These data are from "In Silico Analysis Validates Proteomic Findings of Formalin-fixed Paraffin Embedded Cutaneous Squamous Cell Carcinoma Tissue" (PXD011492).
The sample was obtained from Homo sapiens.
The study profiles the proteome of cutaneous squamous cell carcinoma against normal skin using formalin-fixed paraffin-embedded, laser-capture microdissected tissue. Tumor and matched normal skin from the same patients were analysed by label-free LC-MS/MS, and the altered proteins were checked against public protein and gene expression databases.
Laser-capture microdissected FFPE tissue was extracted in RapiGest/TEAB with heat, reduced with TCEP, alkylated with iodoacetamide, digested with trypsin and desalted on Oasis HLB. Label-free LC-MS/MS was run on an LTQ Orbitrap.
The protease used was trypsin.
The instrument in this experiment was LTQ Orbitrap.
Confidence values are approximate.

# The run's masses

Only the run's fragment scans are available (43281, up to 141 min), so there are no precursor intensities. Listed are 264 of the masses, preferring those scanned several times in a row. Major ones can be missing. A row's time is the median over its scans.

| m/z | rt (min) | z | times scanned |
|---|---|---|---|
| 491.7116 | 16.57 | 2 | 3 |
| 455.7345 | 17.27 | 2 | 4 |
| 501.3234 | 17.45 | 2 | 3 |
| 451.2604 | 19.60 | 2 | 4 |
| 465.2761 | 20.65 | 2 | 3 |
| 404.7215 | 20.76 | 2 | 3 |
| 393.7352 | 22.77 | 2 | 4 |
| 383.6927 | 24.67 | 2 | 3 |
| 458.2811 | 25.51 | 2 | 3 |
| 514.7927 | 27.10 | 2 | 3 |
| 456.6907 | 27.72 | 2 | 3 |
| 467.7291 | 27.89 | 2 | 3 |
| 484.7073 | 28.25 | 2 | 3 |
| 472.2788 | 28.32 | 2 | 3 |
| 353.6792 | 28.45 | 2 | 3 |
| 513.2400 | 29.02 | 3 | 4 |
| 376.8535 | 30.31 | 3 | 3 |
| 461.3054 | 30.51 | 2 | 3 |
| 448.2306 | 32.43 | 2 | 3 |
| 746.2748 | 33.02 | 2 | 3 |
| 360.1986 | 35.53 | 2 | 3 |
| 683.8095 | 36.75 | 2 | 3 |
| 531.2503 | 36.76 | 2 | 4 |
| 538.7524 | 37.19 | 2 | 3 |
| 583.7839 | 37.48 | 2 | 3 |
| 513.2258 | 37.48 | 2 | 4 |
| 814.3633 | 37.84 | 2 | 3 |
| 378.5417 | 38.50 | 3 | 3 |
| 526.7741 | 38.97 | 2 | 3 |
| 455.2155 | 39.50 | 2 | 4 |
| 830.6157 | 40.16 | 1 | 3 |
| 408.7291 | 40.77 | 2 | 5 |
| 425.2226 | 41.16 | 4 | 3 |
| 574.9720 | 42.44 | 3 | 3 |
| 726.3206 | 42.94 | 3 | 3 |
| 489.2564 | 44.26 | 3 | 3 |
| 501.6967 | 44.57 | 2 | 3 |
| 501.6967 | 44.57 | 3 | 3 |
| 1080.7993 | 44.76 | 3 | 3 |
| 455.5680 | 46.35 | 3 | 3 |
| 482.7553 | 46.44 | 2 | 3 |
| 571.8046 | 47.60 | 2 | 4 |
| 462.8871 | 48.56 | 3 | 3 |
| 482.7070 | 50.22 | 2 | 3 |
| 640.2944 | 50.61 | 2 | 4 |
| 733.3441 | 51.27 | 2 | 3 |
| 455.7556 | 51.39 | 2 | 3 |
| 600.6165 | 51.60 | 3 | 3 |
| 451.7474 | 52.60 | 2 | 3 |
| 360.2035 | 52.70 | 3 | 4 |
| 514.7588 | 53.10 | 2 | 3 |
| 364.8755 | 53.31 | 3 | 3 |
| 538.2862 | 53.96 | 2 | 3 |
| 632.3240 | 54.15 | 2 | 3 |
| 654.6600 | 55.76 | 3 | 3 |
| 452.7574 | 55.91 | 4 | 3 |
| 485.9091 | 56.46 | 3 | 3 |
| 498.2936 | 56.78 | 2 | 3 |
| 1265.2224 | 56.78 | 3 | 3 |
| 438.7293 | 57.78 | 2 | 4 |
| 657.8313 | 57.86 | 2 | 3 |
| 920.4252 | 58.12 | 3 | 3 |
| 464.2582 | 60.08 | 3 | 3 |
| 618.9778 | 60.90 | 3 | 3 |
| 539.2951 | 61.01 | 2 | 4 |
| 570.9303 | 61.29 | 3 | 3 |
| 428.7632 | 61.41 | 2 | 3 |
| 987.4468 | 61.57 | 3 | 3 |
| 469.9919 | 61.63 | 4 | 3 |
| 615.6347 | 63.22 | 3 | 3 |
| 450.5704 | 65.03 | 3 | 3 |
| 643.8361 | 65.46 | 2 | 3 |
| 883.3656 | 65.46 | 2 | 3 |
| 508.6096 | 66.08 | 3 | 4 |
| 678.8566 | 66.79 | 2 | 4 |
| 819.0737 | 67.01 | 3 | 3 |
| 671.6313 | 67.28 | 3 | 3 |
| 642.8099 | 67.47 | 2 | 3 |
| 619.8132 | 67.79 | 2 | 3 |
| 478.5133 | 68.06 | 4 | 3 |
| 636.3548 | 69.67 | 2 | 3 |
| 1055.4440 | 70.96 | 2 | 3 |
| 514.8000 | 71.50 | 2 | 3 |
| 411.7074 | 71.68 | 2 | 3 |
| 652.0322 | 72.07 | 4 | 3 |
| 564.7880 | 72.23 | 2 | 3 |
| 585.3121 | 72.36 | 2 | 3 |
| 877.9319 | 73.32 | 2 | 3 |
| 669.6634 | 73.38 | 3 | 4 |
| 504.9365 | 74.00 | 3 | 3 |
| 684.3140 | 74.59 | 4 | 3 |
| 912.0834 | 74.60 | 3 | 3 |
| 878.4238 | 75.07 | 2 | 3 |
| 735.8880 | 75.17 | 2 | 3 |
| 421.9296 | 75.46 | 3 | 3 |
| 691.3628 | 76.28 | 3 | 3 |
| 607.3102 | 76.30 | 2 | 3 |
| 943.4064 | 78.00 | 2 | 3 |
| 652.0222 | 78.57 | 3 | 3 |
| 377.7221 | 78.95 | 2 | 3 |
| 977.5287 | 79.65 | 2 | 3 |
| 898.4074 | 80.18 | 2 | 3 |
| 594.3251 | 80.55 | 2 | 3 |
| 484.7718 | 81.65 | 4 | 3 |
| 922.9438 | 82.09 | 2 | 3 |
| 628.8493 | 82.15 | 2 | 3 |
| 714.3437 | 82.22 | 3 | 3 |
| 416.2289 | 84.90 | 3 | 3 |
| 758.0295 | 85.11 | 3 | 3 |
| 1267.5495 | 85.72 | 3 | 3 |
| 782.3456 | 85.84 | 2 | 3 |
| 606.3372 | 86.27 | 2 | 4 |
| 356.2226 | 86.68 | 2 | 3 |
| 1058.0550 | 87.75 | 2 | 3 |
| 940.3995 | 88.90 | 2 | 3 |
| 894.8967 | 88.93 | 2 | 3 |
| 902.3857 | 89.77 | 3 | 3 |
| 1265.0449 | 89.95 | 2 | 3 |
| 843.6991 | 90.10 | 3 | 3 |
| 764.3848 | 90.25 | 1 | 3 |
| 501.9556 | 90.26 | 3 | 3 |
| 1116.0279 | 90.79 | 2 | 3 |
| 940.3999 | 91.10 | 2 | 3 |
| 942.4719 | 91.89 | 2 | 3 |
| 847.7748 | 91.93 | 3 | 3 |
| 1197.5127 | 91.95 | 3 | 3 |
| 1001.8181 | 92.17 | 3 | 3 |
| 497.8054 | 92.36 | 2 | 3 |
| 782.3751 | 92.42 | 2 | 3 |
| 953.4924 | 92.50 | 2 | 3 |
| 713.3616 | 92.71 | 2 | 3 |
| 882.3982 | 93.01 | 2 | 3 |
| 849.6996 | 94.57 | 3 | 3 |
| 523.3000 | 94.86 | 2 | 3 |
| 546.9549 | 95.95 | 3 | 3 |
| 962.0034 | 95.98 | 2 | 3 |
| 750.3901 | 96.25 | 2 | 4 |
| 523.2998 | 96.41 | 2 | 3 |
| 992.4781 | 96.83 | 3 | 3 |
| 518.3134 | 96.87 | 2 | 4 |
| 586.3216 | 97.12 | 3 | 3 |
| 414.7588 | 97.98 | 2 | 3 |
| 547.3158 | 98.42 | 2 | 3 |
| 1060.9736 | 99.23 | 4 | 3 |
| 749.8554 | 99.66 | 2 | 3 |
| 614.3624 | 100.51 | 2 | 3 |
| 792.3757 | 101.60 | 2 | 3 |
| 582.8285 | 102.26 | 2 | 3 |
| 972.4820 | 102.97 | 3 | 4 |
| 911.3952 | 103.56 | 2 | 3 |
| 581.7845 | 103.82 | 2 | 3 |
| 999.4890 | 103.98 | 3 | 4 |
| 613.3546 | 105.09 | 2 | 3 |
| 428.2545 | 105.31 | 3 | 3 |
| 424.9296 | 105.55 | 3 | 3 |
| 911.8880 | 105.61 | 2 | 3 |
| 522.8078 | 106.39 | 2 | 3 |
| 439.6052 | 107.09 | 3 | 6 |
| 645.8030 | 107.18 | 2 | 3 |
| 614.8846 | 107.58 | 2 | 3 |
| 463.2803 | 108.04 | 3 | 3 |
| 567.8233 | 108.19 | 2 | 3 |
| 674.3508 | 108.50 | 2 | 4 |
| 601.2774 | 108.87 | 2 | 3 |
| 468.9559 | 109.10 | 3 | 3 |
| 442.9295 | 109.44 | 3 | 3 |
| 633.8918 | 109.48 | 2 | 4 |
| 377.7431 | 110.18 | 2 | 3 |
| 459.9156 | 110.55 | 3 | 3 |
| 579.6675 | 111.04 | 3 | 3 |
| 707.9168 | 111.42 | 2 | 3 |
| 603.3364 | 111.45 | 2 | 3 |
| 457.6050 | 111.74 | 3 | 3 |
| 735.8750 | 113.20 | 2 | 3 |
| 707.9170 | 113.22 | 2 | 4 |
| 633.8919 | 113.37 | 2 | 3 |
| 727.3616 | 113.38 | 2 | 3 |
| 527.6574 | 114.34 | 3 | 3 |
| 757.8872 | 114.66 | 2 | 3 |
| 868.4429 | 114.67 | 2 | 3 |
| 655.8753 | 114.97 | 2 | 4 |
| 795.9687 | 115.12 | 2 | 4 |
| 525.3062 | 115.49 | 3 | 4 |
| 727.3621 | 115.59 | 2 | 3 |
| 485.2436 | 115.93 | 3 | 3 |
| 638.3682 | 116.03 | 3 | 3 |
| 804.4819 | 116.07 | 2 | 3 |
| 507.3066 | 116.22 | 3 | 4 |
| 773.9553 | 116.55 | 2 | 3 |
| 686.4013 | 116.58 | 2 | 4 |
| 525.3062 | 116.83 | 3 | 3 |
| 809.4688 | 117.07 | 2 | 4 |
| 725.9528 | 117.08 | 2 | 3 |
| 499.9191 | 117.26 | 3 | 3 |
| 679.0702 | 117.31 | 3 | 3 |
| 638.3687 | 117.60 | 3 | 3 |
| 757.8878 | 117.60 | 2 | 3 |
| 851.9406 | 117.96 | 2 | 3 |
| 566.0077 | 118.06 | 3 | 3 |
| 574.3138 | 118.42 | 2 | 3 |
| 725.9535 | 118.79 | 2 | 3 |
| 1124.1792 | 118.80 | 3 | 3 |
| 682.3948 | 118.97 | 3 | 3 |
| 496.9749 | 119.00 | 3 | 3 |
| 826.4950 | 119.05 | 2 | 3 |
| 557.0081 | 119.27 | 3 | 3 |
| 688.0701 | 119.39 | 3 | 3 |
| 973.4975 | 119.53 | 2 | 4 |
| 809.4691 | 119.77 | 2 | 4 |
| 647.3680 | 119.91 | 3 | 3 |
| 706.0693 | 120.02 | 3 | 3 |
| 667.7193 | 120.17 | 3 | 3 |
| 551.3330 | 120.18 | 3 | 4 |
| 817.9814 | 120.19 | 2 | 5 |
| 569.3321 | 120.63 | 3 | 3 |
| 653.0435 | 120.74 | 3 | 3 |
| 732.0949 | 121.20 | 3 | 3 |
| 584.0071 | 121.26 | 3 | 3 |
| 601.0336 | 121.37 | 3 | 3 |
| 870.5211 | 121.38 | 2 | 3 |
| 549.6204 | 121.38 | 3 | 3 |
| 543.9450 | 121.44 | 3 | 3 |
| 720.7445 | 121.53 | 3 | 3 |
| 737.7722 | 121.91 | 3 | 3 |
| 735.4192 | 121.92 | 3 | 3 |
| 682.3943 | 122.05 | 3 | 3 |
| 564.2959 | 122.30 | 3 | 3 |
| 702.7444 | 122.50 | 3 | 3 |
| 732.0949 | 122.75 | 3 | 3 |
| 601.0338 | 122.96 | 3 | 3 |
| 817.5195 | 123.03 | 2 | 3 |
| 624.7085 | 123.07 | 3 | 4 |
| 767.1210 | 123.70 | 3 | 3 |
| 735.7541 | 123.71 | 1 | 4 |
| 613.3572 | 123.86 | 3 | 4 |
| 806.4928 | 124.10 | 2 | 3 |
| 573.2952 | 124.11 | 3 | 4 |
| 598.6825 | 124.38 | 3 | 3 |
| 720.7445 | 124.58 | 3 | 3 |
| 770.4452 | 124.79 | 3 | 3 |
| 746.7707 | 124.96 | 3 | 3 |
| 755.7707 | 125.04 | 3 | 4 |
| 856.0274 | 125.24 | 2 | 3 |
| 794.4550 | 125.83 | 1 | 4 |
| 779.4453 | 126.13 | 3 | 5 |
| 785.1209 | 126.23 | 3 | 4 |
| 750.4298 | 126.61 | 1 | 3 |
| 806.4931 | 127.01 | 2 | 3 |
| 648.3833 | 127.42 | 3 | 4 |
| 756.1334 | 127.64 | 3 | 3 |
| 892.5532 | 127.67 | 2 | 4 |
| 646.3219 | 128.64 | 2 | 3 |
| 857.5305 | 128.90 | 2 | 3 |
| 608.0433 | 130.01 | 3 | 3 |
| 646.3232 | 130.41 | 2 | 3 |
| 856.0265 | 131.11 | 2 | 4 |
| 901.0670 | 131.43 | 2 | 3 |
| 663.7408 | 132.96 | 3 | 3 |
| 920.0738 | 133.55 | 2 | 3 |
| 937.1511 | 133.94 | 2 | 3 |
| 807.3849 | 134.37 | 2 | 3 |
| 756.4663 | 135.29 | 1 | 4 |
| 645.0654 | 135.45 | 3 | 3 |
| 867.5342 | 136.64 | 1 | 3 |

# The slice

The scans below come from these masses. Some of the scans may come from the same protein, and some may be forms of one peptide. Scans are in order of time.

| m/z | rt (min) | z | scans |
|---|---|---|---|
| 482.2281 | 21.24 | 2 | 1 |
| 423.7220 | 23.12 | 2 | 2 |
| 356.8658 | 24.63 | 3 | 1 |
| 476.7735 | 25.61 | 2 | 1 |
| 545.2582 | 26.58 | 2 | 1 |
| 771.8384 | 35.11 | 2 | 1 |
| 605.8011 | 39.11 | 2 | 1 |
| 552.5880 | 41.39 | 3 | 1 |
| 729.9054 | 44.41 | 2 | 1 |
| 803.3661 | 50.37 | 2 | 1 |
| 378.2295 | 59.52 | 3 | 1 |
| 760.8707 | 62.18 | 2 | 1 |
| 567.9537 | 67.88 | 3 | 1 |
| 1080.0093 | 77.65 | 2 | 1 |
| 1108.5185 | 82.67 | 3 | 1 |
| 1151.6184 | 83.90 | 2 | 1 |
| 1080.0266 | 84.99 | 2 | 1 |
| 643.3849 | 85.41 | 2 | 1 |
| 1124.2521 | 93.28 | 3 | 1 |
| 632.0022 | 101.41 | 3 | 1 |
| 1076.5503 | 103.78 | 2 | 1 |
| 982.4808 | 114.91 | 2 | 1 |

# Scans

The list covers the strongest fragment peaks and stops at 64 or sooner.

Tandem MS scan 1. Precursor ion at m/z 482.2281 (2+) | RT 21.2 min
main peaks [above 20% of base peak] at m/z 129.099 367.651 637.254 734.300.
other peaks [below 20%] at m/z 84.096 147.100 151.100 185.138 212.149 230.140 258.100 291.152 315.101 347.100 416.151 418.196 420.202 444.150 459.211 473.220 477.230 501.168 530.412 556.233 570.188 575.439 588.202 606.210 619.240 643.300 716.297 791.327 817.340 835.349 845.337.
Best candidate: KTPC(+57.02)GEGSK (high, 99%)
Peak assignments: 420.202 y4+; 477.230 y5+; 637.254 y6+; 734.300 y7+; 367.651 y7++; 835.349 y8+; 817.340 b8+; 129.099 y1-H2O+; 459.211 y5-H2O+; 619.240 y6-H2O+; 716.297 y7-H2O+; 473.220 precursor-H2O++; 347.100 int. C(+57.02)GE; 416.151 int. TPC(+57.02)G; 444.150 int. PC(+57.02)GE; 501.168 int. PC(+57.02)GEG; 588.202 int. PC(+57.02)GEGS

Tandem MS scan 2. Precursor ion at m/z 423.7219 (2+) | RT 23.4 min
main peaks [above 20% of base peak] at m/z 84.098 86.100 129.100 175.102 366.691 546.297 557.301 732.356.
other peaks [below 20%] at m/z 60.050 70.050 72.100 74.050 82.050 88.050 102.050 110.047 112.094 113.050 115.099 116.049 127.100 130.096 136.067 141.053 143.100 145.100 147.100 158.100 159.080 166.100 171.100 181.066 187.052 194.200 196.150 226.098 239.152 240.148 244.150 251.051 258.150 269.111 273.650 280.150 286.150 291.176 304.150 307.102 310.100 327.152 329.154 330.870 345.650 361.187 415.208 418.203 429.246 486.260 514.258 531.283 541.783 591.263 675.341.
Best candidate: no reliable match

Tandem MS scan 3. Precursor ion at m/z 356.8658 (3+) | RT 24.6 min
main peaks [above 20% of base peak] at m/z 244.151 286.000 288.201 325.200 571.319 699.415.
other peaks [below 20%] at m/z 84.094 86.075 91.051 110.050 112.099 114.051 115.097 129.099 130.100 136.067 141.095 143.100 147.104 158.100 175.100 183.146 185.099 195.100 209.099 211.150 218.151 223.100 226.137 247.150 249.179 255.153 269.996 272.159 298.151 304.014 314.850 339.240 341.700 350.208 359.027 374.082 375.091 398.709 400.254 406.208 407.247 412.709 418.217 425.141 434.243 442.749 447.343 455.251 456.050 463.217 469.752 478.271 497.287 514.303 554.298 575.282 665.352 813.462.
Best candidate: (+42.01)-AAANKGNKPR (fairly high, 90%)
Peak assignments: 514.303 y4+; 571.319 y5+; 699.415 y6+; 350.208 y6++; 813.462 y7+; 442.749 y8++; 478.271 y9++; 114.051 b1+; 497.287 y4-NH3+; 554.298 y5-NH3+; 341.700 y6-NH3++; 434.243 y8-NH3++; 469.752 y9-NH3++

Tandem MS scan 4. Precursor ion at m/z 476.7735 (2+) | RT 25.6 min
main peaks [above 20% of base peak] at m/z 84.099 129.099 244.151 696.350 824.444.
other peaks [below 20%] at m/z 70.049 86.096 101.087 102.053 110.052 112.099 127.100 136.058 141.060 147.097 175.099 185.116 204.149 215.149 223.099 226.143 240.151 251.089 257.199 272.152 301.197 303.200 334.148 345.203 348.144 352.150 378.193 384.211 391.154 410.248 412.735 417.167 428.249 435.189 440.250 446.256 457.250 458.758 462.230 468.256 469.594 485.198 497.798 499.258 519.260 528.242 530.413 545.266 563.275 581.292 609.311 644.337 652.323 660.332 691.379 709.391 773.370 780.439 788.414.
Best candidate: KKSYTTPK (fairly high, 85%)
Peak assignments: 446.256 y4+; 696.350 y6+; 824.444 y7+; 412.735 y7++; 257.199 b2+; 709.391 b6+; 428.249 y4-H2O+; 691.379 b6-H2O+; 468.256 precursor-NH3++; 352.150 int. SYT

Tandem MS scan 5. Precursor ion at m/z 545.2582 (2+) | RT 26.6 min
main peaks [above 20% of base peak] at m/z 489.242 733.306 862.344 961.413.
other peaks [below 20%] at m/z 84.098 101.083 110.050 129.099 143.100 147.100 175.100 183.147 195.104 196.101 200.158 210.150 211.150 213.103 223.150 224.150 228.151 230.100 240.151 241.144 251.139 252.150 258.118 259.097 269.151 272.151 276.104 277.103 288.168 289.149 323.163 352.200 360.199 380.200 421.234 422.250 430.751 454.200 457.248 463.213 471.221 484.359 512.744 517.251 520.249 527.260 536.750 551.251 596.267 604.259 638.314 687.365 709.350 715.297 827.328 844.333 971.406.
Best candidate: KVEEDEAGGR (high, 99%)
Peak assignments: 360.199 y4+; 489.242 y5+; 604.259 y6+; 733.306 y7+; 862.344 y8+; 961.413 y9+; 471.221 y5-H2O+; 715.297 y7-H2O+; 844.333 y8-H2O+; 536.750 precursor-NH3++

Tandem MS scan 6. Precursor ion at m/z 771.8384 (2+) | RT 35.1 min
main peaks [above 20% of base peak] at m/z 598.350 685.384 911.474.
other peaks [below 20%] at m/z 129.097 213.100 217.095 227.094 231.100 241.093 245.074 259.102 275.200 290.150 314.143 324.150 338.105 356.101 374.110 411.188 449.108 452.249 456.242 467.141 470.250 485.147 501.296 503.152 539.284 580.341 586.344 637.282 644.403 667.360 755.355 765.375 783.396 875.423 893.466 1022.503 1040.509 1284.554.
Best candidate: EEDEEPESPPEKK (fairly high, 90%)
Peak assignments: 275.200 y2+; 501.296 y4+; 598.350 y5+; 685.384 y6+; 911.474 y8+; 456.242 y8++; 1040.509 y9+; 374.110 b3+; 503.152 b4+; 580.341 y5-H2O+; 667.360 y6-H2O+; 893.466 y8-H2O+; 1022.503 y9-H2O+; 356.101 b3-H2O+; 485.147 b4-H2O+; 231.100 a2+; 245.074 int. ED; 324.150 int. PPE; 452.249 int. PPEK

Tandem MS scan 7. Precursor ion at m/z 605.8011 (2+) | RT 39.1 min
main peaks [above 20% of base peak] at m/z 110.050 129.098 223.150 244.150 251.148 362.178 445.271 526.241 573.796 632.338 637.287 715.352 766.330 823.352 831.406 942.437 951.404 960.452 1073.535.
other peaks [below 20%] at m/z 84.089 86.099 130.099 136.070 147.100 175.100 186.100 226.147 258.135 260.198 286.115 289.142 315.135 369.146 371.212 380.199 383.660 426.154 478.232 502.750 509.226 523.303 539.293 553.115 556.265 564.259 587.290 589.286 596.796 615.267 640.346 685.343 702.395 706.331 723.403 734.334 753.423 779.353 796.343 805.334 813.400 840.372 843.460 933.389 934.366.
Best candidate: HLEEQEGQLK (high, 99%)
Peak assignments: 260.198 y2+; 445.271 y4+; 831.406 y7+; 960.452 y8+; 1073.535 y9+; 251.148 b2+; 509.226 b4+; 637.287 b5+; 766.330 b6+; 383.660 b6++; 823.352 b7+; 951.404 b8+; 685.343 y6-NH3+; 813.400 y7-H2O+; 942.437 y8-H2O+; 362.178 b3-H2O+; 805.334 b7-H2O+; 933.389 b8-H2O+; 934.366 b8-NH3+; 223.150 a2+; 596.796 precursor-H2O++

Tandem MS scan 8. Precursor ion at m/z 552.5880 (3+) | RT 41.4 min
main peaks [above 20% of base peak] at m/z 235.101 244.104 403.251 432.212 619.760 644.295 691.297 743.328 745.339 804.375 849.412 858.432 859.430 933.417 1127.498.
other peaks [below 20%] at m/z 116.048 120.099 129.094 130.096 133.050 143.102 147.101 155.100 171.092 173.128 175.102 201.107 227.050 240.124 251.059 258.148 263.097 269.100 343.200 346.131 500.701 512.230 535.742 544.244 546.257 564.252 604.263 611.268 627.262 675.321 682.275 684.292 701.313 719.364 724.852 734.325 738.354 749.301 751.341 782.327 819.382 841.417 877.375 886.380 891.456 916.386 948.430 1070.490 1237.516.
Best candidate: AVTEQGHELSNE(+57.02)ER (low, 40%); AVTEQGHELSNEE(+57.02)R (very low, 35%)
Peak assignments for the first candidate: 604.263 y4+; 691.297 y5+; 804.375 y6+; 933.417 y7+; 1070.490 y8+; 535.742 y8++; 1127.498 y9+; 564.252 y9++; 743.328 y12++; 916.386 y7-NH3+; 619.760 y10-NH3++; 684.292 y11-NH3++; 734.325 y12-H2O++; 512.230 b5-NH3+; 948.430 b9-NH3+

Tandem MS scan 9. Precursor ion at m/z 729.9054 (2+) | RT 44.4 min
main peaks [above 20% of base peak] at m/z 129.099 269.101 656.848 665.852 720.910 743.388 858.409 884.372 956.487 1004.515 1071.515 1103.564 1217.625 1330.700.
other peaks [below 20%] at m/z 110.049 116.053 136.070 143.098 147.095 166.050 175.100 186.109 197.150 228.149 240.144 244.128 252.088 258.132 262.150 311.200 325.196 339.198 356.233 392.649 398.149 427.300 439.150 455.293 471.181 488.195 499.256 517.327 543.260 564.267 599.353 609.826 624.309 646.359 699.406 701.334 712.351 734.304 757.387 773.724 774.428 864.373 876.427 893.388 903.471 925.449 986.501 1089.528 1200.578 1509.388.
Best candidate: KLNVTEQEK(+14.02)IDK (fairly high, 85%)
Peak assignments: 517.327 y4+; 646.359 y5+; 774.428 y6+; 903.471 y7+; 1004.515 y8+; 1103.564 y9+; 1217.625 y10+; 1330.700 y11+; 665.852 y11++; 356.233 b3+; 455.293 b4+; 599.353 b10++; 656.848 b11++; 244.128 y2-H2O+; 757.387 y6-NH3+; 986.501 y8-H2O+; 1200.578 y10-NH3+; 339.198 b3-NH3+; 925.449 b8-NH3+; 427.300 a4+; 720.910 precursor-H2O++; 488.195 int. TEQE

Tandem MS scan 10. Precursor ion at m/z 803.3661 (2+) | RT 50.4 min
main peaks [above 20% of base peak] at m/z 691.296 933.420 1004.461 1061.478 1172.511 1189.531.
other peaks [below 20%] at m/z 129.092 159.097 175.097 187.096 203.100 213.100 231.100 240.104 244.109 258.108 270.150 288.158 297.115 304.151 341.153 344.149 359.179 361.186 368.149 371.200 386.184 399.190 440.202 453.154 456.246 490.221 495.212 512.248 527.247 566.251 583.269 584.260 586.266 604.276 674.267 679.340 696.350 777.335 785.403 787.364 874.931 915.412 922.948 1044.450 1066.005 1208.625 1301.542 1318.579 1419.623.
Best candidate: SVTEQGAELSNEE(+57.02)R (medium, 65%); SVTEQGAELSNE(+57.02)ER (very low, 5%)
Peak assignments for the first candidate: 361.186 y2+; 490.221 y3+; 691.296 y5+; 933.420 y7+; 1004.461 y8+; 1061.478 y9+; 1189.531 y10+; 1318.579 y11+; 1419.623 y12+; 288.158 b3+; 344.149 y2-NH3+; 674.267 y5-NH3+; 915.412 y7-H2O+; 1044.450 y9-NH3+; 1172.511 y10-NH3+; 586.266 y10-H2O++; 1301.542 y11-NH3+; 399.190 b4-H2O+; 527.247 b5-H2O+; 584.260 b6-H2O+; 258.108 int. EQ

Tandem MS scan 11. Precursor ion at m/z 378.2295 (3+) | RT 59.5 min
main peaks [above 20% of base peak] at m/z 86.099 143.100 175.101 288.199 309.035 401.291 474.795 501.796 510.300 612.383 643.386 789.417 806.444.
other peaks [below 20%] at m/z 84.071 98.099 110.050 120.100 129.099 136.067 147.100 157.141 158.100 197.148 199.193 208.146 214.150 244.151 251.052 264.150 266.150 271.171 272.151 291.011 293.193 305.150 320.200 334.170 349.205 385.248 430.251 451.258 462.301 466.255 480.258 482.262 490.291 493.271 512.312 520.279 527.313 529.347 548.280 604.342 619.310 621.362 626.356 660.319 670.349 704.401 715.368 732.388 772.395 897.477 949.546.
Best candidate: LAK(+14.02)YNQLLR (fairly high, 90%)
Peak assignments: 288.199 y2+; 401.291 y3+; 529.347 y4+; 643.386 y5+; 806.444 y6+; 510.300 y8++; 490.291 b4+; 604.342 b5+; 732.388 b6+; 271.171 y2-NH3+; 512.312 y4-NH3+; 626.356 y5-NH3+; 789.417 y6-NH3+; 501.796 y8-NH3++; 715.368 b6-NH3+; 704.401 a6+; 548.280 int. K(+14.02)YNQ; 86.099 immonium L/I

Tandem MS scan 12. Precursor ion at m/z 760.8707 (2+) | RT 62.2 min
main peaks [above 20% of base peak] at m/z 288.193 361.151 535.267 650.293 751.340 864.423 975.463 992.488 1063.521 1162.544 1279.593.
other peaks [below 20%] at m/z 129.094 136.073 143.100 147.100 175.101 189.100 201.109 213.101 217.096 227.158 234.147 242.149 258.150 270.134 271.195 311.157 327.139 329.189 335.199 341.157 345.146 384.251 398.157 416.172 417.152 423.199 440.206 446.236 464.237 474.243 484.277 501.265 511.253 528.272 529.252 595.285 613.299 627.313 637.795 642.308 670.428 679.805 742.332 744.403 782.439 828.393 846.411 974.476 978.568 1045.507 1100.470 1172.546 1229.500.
Best candidate: AGISEAQLTDAETSK (high, 99%)
Peak assignments: 234.147 y2+; 335.199 y3+; 464.237 y4+; 535.267 y5+; 650.293 y6+; 751.340 y7+; 864.423 y8+; 992.488 y9+; 1063.521 y10+; 1279.593 y12+; 242.149 b3+; 529.252 b6+; 846.411 y8-H2O+; 974.476 y9-H2O+; 975.463 y9-NH3+; 1045.507 y10-H2O+; 440.206 b5-H2O+; 511.253 b6-H2O+; 501.265 a6+; 416.172 int. SEAQ

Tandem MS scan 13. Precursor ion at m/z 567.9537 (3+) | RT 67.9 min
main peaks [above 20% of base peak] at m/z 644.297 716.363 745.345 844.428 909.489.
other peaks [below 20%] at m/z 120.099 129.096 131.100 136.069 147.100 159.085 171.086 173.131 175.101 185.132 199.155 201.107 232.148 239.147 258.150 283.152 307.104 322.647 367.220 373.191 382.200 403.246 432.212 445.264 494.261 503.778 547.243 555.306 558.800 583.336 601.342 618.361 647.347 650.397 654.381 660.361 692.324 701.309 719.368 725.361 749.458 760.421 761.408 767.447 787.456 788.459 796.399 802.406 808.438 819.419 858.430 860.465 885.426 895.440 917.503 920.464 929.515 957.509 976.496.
Best candidate: VRFPTDQLTPDQER (high, 99%)
Peak assignments: 432.212 y3+; 547.243 y4+; 644.297 y5+; 322.647 y5++; 745.345 y6+; 858.430 y7+; 403.246 b3+; 601.342 b5+; 716.363 b6+; 844.428 b7+; 957.509 b8+; 239.147 b2-NH3+; 583.336 b5-H2O+; 929.515 a8+

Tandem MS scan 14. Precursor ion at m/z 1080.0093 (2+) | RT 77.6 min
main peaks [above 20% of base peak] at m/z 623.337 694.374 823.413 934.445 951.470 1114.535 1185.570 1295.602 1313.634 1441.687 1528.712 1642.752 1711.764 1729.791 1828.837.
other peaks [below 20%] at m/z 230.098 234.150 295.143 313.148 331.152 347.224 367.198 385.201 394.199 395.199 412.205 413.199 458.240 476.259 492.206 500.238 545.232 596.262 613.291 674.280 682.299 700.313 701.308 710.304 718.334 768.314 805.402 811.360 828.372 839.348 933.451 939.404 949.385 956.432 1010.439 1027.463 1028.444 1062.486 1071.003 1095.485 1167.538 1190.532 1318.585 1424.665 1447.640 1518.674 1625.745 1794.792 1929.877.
Best candidate: QTTVSNSQQAYQEAFEISK (high, 99%)
Peak assignments: 347.224 y3+; 623.337 y5+; 694.374 y6+; 823.413 y7+; 951.470 y8+; 1114.535 y9+; 1185.570 y10+; 1313.634 y11+; 1441.687 y12+; 1528.712 y13+; 1642.752 y14+; 1729.791 y15+; 1828.837 y16+; 718.334 b7+; 805.402 y7-H2O+; 933.451 y8-H2O+; 934.445 y8-NH3+; 1295.602 y11-H2O+; 1424.665 y12-NH3+; 1625.745 y14-NH3+; 1711.764 y15-H2O+; 313.148 b3-H2O+; 413.199 b4-NH3+; 500.238 b5-NH3+; 613.291 b6-H2O+; 700.313 b7-H2O+; 701.308 b7-NH3+; 828.372 b8-H2O+; 956.432 b9-H2O+; 1027.463 b10-H2O+; 1028.444 b10-NH3+; 1190.532 b11-H2O+; 1318.585 b12-H2O+; 1447.640 b13-H2O+; 1518.674 b14-H2O+; 1794.792 b16-H2O+; 1071.003 precursor-H2O++; 492.206 int. AYQE

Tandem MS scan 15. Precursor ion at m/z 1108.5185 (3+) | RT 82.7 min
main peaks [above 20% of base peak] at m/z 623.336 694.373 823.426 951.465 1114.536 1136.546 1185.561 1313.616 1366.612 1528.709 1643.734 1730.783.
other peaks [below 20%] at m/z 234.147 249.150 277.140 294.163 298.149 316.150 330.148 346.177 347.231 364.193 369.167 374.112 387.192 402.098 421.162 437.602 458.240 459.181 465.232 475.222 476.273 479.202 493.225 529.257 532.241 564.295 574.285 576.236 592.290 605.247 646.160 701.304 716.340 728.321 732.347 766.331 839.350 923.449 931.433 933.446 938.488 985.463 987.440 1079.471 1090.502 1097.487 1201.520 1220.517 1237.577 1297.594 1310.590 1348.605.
Compared with scan 14, the neutral mass is about 1164.53 Da heavier. Shared peaks include that scan's y5+, y6+, y7+, y8+, y9+, y10+, y11+ and y13+.
Best candidate: YLSEVASGDNKQTTVSN(+0.98)SQQAYQEAFEISK (fairly high, 95%)
Peak assignments: 234.147 y2+; 347.231 y3+; 476.273 y4+; 623.336 y5+; 694.373 y6+; 823.426 y7+; 951.465 y8+; 1114.536 y9+; 1185.561 y10+; 1313.616 y11+; 1528.709 y13+; 1643.734 y14+; 1730.783 y15+; 1366.612 y25++; 364.193 b3+; 493.225 b4+; 592.290 b5+; 933.446 y8-H2O+; 1097.487 y9-NH3+; 346.177 b3-H2O+; 475.222 b4-H2O+; 574.285 b5-H2O+; 732.347 b7-H2O+; 465.232 a4+; 564.295 a5+; 316.150 int. SEV; 459.181 int. N(+0.98)SQQ

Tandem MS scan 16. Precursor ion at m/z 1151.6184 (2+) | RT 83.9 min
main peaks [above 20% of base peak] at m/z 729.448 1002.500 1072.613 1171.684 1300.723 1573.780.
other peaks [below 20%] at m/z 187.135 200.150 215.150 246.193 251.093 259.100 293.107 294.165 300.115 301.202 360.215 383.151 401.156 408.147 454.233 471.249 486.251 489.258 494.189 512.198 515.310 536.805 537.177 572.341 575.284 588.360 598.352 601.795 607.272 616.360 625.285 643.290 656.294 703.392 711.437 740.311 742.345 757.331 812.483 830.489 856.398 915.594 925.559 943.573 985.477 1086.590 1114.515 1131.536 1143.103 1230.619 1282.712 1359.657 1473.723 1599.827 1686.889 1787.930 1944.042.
Best candidate: TLTGK(+14.02)TITLEVEPSDTIENVK (fairly high, 85%)
Peak assignments: 360.215 y3+; 489.258 y4+; 703.392 y6+; 1002.500 y9+; 1131.536 y10+; 1230.619 y11+; 1359.657 y12+; 1573.780 y14+; 1686.889 y15+; 1787.930 y16+; 515.310 b5+; 616.360 b6+; 729.448 b7+; 830.489 b8+; 943.573 b9+; 1072.613 b10+; 536.805 b10++; 1171.684 b11+; 1300.723 b12+; 1599.827 b15+; 471.249 y4-H2O+; 985.477 y9-NH3+; 1114.515 y10-NH3+; 598.352 b6-H2O+; 711.437 b7-H2O+; 812.483 b8-H2O+; 925.559 b9-H2O+; 1282.712 b12-H2O+; 1143.103 precursor-NH3++; 300.115 int. PSD; 643.290 int. PSDTIE

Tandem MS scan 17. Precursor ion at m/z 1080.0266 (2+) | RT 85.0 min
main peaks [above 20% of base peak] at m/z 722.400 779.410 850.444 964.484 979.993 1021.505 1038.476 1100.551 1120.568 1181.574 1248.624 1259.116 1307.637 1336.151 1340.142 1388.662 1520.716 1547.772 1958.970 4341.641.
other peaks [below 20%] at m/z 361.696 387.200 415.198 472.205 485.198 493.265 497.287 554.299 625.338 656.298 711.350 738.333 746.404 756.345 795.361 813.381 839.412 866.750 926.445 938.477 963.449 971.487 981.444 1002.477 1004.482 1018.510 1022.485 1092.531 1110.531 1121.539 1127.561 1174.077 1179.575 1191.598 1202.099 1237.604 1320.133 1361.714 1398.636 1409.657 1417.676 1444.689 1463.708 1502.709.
Best candidate: no confident match

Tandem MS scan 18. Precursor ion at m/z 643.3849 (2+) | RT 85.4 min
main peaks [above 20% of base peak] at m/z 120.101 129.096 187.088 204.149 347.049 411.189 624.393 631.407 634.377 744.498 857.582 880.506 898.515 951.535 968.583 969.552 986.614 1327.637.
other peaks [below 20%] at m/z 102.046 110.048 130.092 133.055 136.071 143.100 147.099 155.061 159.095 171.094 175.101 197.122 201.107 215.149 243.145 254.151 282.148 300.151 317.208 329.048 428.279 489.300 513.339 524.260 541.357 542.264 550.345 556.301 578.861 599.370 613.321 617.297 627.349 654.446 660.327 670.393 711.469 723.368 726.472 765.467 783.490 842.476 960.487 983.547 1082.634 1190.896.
Best candidate: EGLELLK(+14.02)TAIGK (fairly high, 90%)
Peak assignments: 489.300 y5+; 631.407 y6+; 744.498 y7+; 857.582 y8+; 986.614 y9+; 578.861 y11++; 300.151 b3+; 898.515 b8+; 969.552 b9+; 1082.634 b10+; 726.472 y7-H2O+; 524.260 b5-H2O+; 880.506 b8-H2O+; 951.535 b9-H2O+; 634.377 precursor-H2O++; 428.279 int. LK(+14.02)TA

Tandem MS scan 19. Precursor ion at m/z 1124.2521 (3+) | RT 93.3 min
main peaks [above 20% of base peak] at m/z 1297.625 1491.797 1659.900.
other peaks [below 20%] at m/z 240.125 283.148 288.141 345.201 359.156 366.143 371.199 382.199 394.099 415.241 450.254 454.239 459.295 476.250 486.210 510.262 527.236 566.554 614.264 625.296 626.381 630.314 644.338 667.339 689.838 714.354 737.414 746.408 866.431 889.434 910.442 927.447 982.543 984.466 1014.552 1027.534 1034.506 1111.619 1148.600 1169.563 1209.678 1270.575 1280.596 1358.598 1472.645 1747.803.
Best candidate: DLEQQKGQLEQPVFAPAPGQVQDIQPALPTK (fairly high, 90%)
Peak assignments: 626.381 y6+; 982.543 y9+; 1209.678 y11+; 1491.797 y14+; 746.408 y14++; 1659.900 y16+; 486.210 b4+; 614.264 b5+; 927.447 b8+; 1169.563 b10+; 1297.625 b11+; 737.414 y7-NH3+; 910.442 b8-NH3+; 1280.596 b11-NH3+; 510.262 int. PGQVQ

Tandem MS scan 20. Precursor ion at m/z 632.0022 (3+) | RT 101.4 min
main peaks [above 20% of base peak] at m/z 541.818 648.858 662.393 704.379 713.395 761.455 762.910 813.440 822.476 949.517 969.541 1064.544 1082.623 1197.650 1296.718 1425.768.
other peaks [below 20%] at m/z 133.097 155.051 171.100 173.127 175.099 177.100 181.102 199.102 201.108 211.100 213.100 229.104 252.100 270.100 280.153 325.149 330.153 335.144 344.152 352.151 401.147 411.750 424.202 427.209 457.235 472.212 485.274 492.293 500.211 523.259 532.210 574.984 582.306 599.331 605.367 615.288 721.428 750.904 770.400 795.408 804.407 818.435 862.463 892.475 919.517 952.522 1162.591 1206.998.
Best candidate: GNPTVEVDLFTSK(+14.02)GLFR (fairly high, 85%)
Peak assignments: 492.293 y4+; 721.428 y6+; 822.476 y7+; 969.541 y8+; 485.274 y8++; 1082.623 y9+; 541.818 y9++; 1197.650 y10+; 599.331 y10++; 1296.718 y11+; 648.858 y11++; 1425.768 y12+; 762.910 y13++; 813.440 y14++; 574.984 y15+++; 952.522 y8-NH3+; 704.379 y12-H2O++; 252.100 b3-NH3+

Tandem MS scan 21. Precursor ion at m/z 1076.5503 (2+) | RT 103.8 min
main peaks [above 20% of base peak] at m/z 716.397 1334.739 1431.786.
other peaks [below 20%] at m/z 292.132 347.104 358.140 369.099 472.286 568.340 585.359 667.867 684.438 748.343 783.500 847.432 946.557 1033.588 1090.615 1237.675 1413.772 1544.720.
Best candidate: LSYQNDPPFGSYVVPITVR (fairly high, 90%)
Peak assignments: 585.359 y5+; 684.438 y6+; 783.500 y7+; 946.557 y8+; 1033.588 y9+; 1090.615 y10+; 1237.675 y11+; 1334.739 y12+; 667.867 y12++; 1431.786 y13+; 716.397 y13++; 568.340 y5-NH3+; 1413.772 y13-H2O+

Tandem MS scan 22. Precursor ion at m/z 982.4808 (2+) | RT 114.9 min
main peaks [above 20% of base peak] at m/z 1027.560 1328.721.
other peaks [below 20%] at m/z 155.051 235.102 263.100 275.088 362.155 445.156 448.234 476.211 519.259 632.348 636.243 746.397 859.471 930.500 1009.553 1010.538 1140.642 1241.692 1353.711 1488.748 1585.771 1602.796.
Best candidate: DFVNC(+57.02)STLPALNLASWR (high, 99%)
Peak assignments: 448.234 y3+; 519.259 y4+; 632.348 y5+; 746.397 y6+; 859.471 y7+; 930.500 y8+; 1027.560 y9+; 1140.642 y10+; 1241.692 y11+; 1328.721 y12+; 1488.748 y13+; 1602.796 y14+; 263.100 b2+; 476.211 b4+; 636.243 b5+; 1009.553 y9-H2O+; 1010.538 y9-NH3+; 1585.771 b15-H2O+; 235.102 a2+

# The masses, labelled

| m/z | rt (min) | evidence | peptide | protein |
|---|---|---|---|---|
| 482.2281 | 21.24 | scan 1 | KTPC(+57.02)GEGSK | RPS20 |
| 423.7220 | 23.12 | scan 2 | not assigned | - |
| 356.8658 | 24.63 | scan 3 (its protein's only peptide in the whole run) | (+42.01)-AAANKGNKPR | ADISSP (rests on one peptide) |
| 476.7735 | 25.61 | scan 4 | KKSYTTPK | RPS27A |
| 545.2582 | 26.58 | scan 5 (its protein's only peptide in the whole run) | KVEEDEAGGR | UFD1 (rests on one peptide) |
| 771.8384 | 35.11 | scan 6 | EEDEEPESPPEKK | NUCKS1 |
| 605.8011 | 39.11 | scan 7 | HLEEQEGQLK | IVL |
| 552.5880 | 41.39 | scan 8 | AVTEQGHELSNE(+57.02)ER (only a guess) | YWHAB, if the peptide is right |
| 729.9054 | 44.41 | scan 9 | KLNVTEQEK(+14.02)IDK | ENO1 |
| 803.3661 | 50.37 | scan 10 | SVTEQGAELSNEE(+57.02)R (uncertain) | YWHAZ, if the peptide is right |
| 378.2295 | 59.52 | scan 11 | LAK(+14.02)YNQLLR | ENO1 |
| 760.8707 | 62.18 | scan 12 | AGISEAQLTDAETSK | WAS |
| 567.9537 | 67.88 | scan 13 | VRFPTDQLTPDQER | MPO |
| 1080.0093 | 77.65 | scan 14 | QTTVSNSQQAYQEAFEISK | YWHAB |
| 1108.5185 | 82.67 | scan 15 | YLSEVASGDNKQTTVSN(+0.98)SQQAYQEAFEISK | YWHAB |
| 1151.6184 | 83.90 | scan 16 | TLTGK(+14.02)TITLEVEPSDTIENVK | RPS27A (or a close relative) |
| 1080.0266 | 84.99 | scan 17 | not assigned | - |
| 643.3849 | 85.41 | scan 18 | EGLELLK(+14.02)TAIGK | ENO1 |
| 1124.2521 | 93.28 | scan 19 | DLEQQKGQLEQPVFAPAPGQVQDIQPALPTK | IVL |
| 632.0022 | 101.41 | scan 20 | GNPTVEVDLFTSK(+14.02)GLFR | ENO1 |
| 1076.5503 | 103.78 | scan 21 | LSYQNDPPFGSYVVPITVR | DSC2 |
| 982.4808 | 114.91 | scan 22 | DFVNC(+57.02)STLPALNLASWR | MPO |

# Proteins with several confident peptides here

- Scans 4 and 16: 2 peptides of Ubiquitin-ribosomal protein eS31 fusion protein (RPS27A, P62979). These scans cover residues 7-27 and 82-89 of its 156 residues. 1 of the peptides could also come from a close relative.
- Scans 7 and 19: 2 peptides of Involucrin (IVL, P07476). These scans cover residues 432-441 and 532-562 of its 585 residues.
- Scans 9, 11, 18 and 20: 4 peptides of Alpha-enolase (ENO1, P06733). These scans cover residues 16-32, 81-92, 222-233 and 404-412 of its 434 residues.
- Scans 13 and 22: 2 peptides of Myeloperoxidase (MPO, P05164). These scans cover residues 235-248 and 726-742 of its 745 residues.
- Scans 14 and 15: 2 peptides of 14-3-3 protein beta/alpha (YWHAB, P31946). These scans cover residues 130-159 of its 246 residues. Scan 8 may belong here too.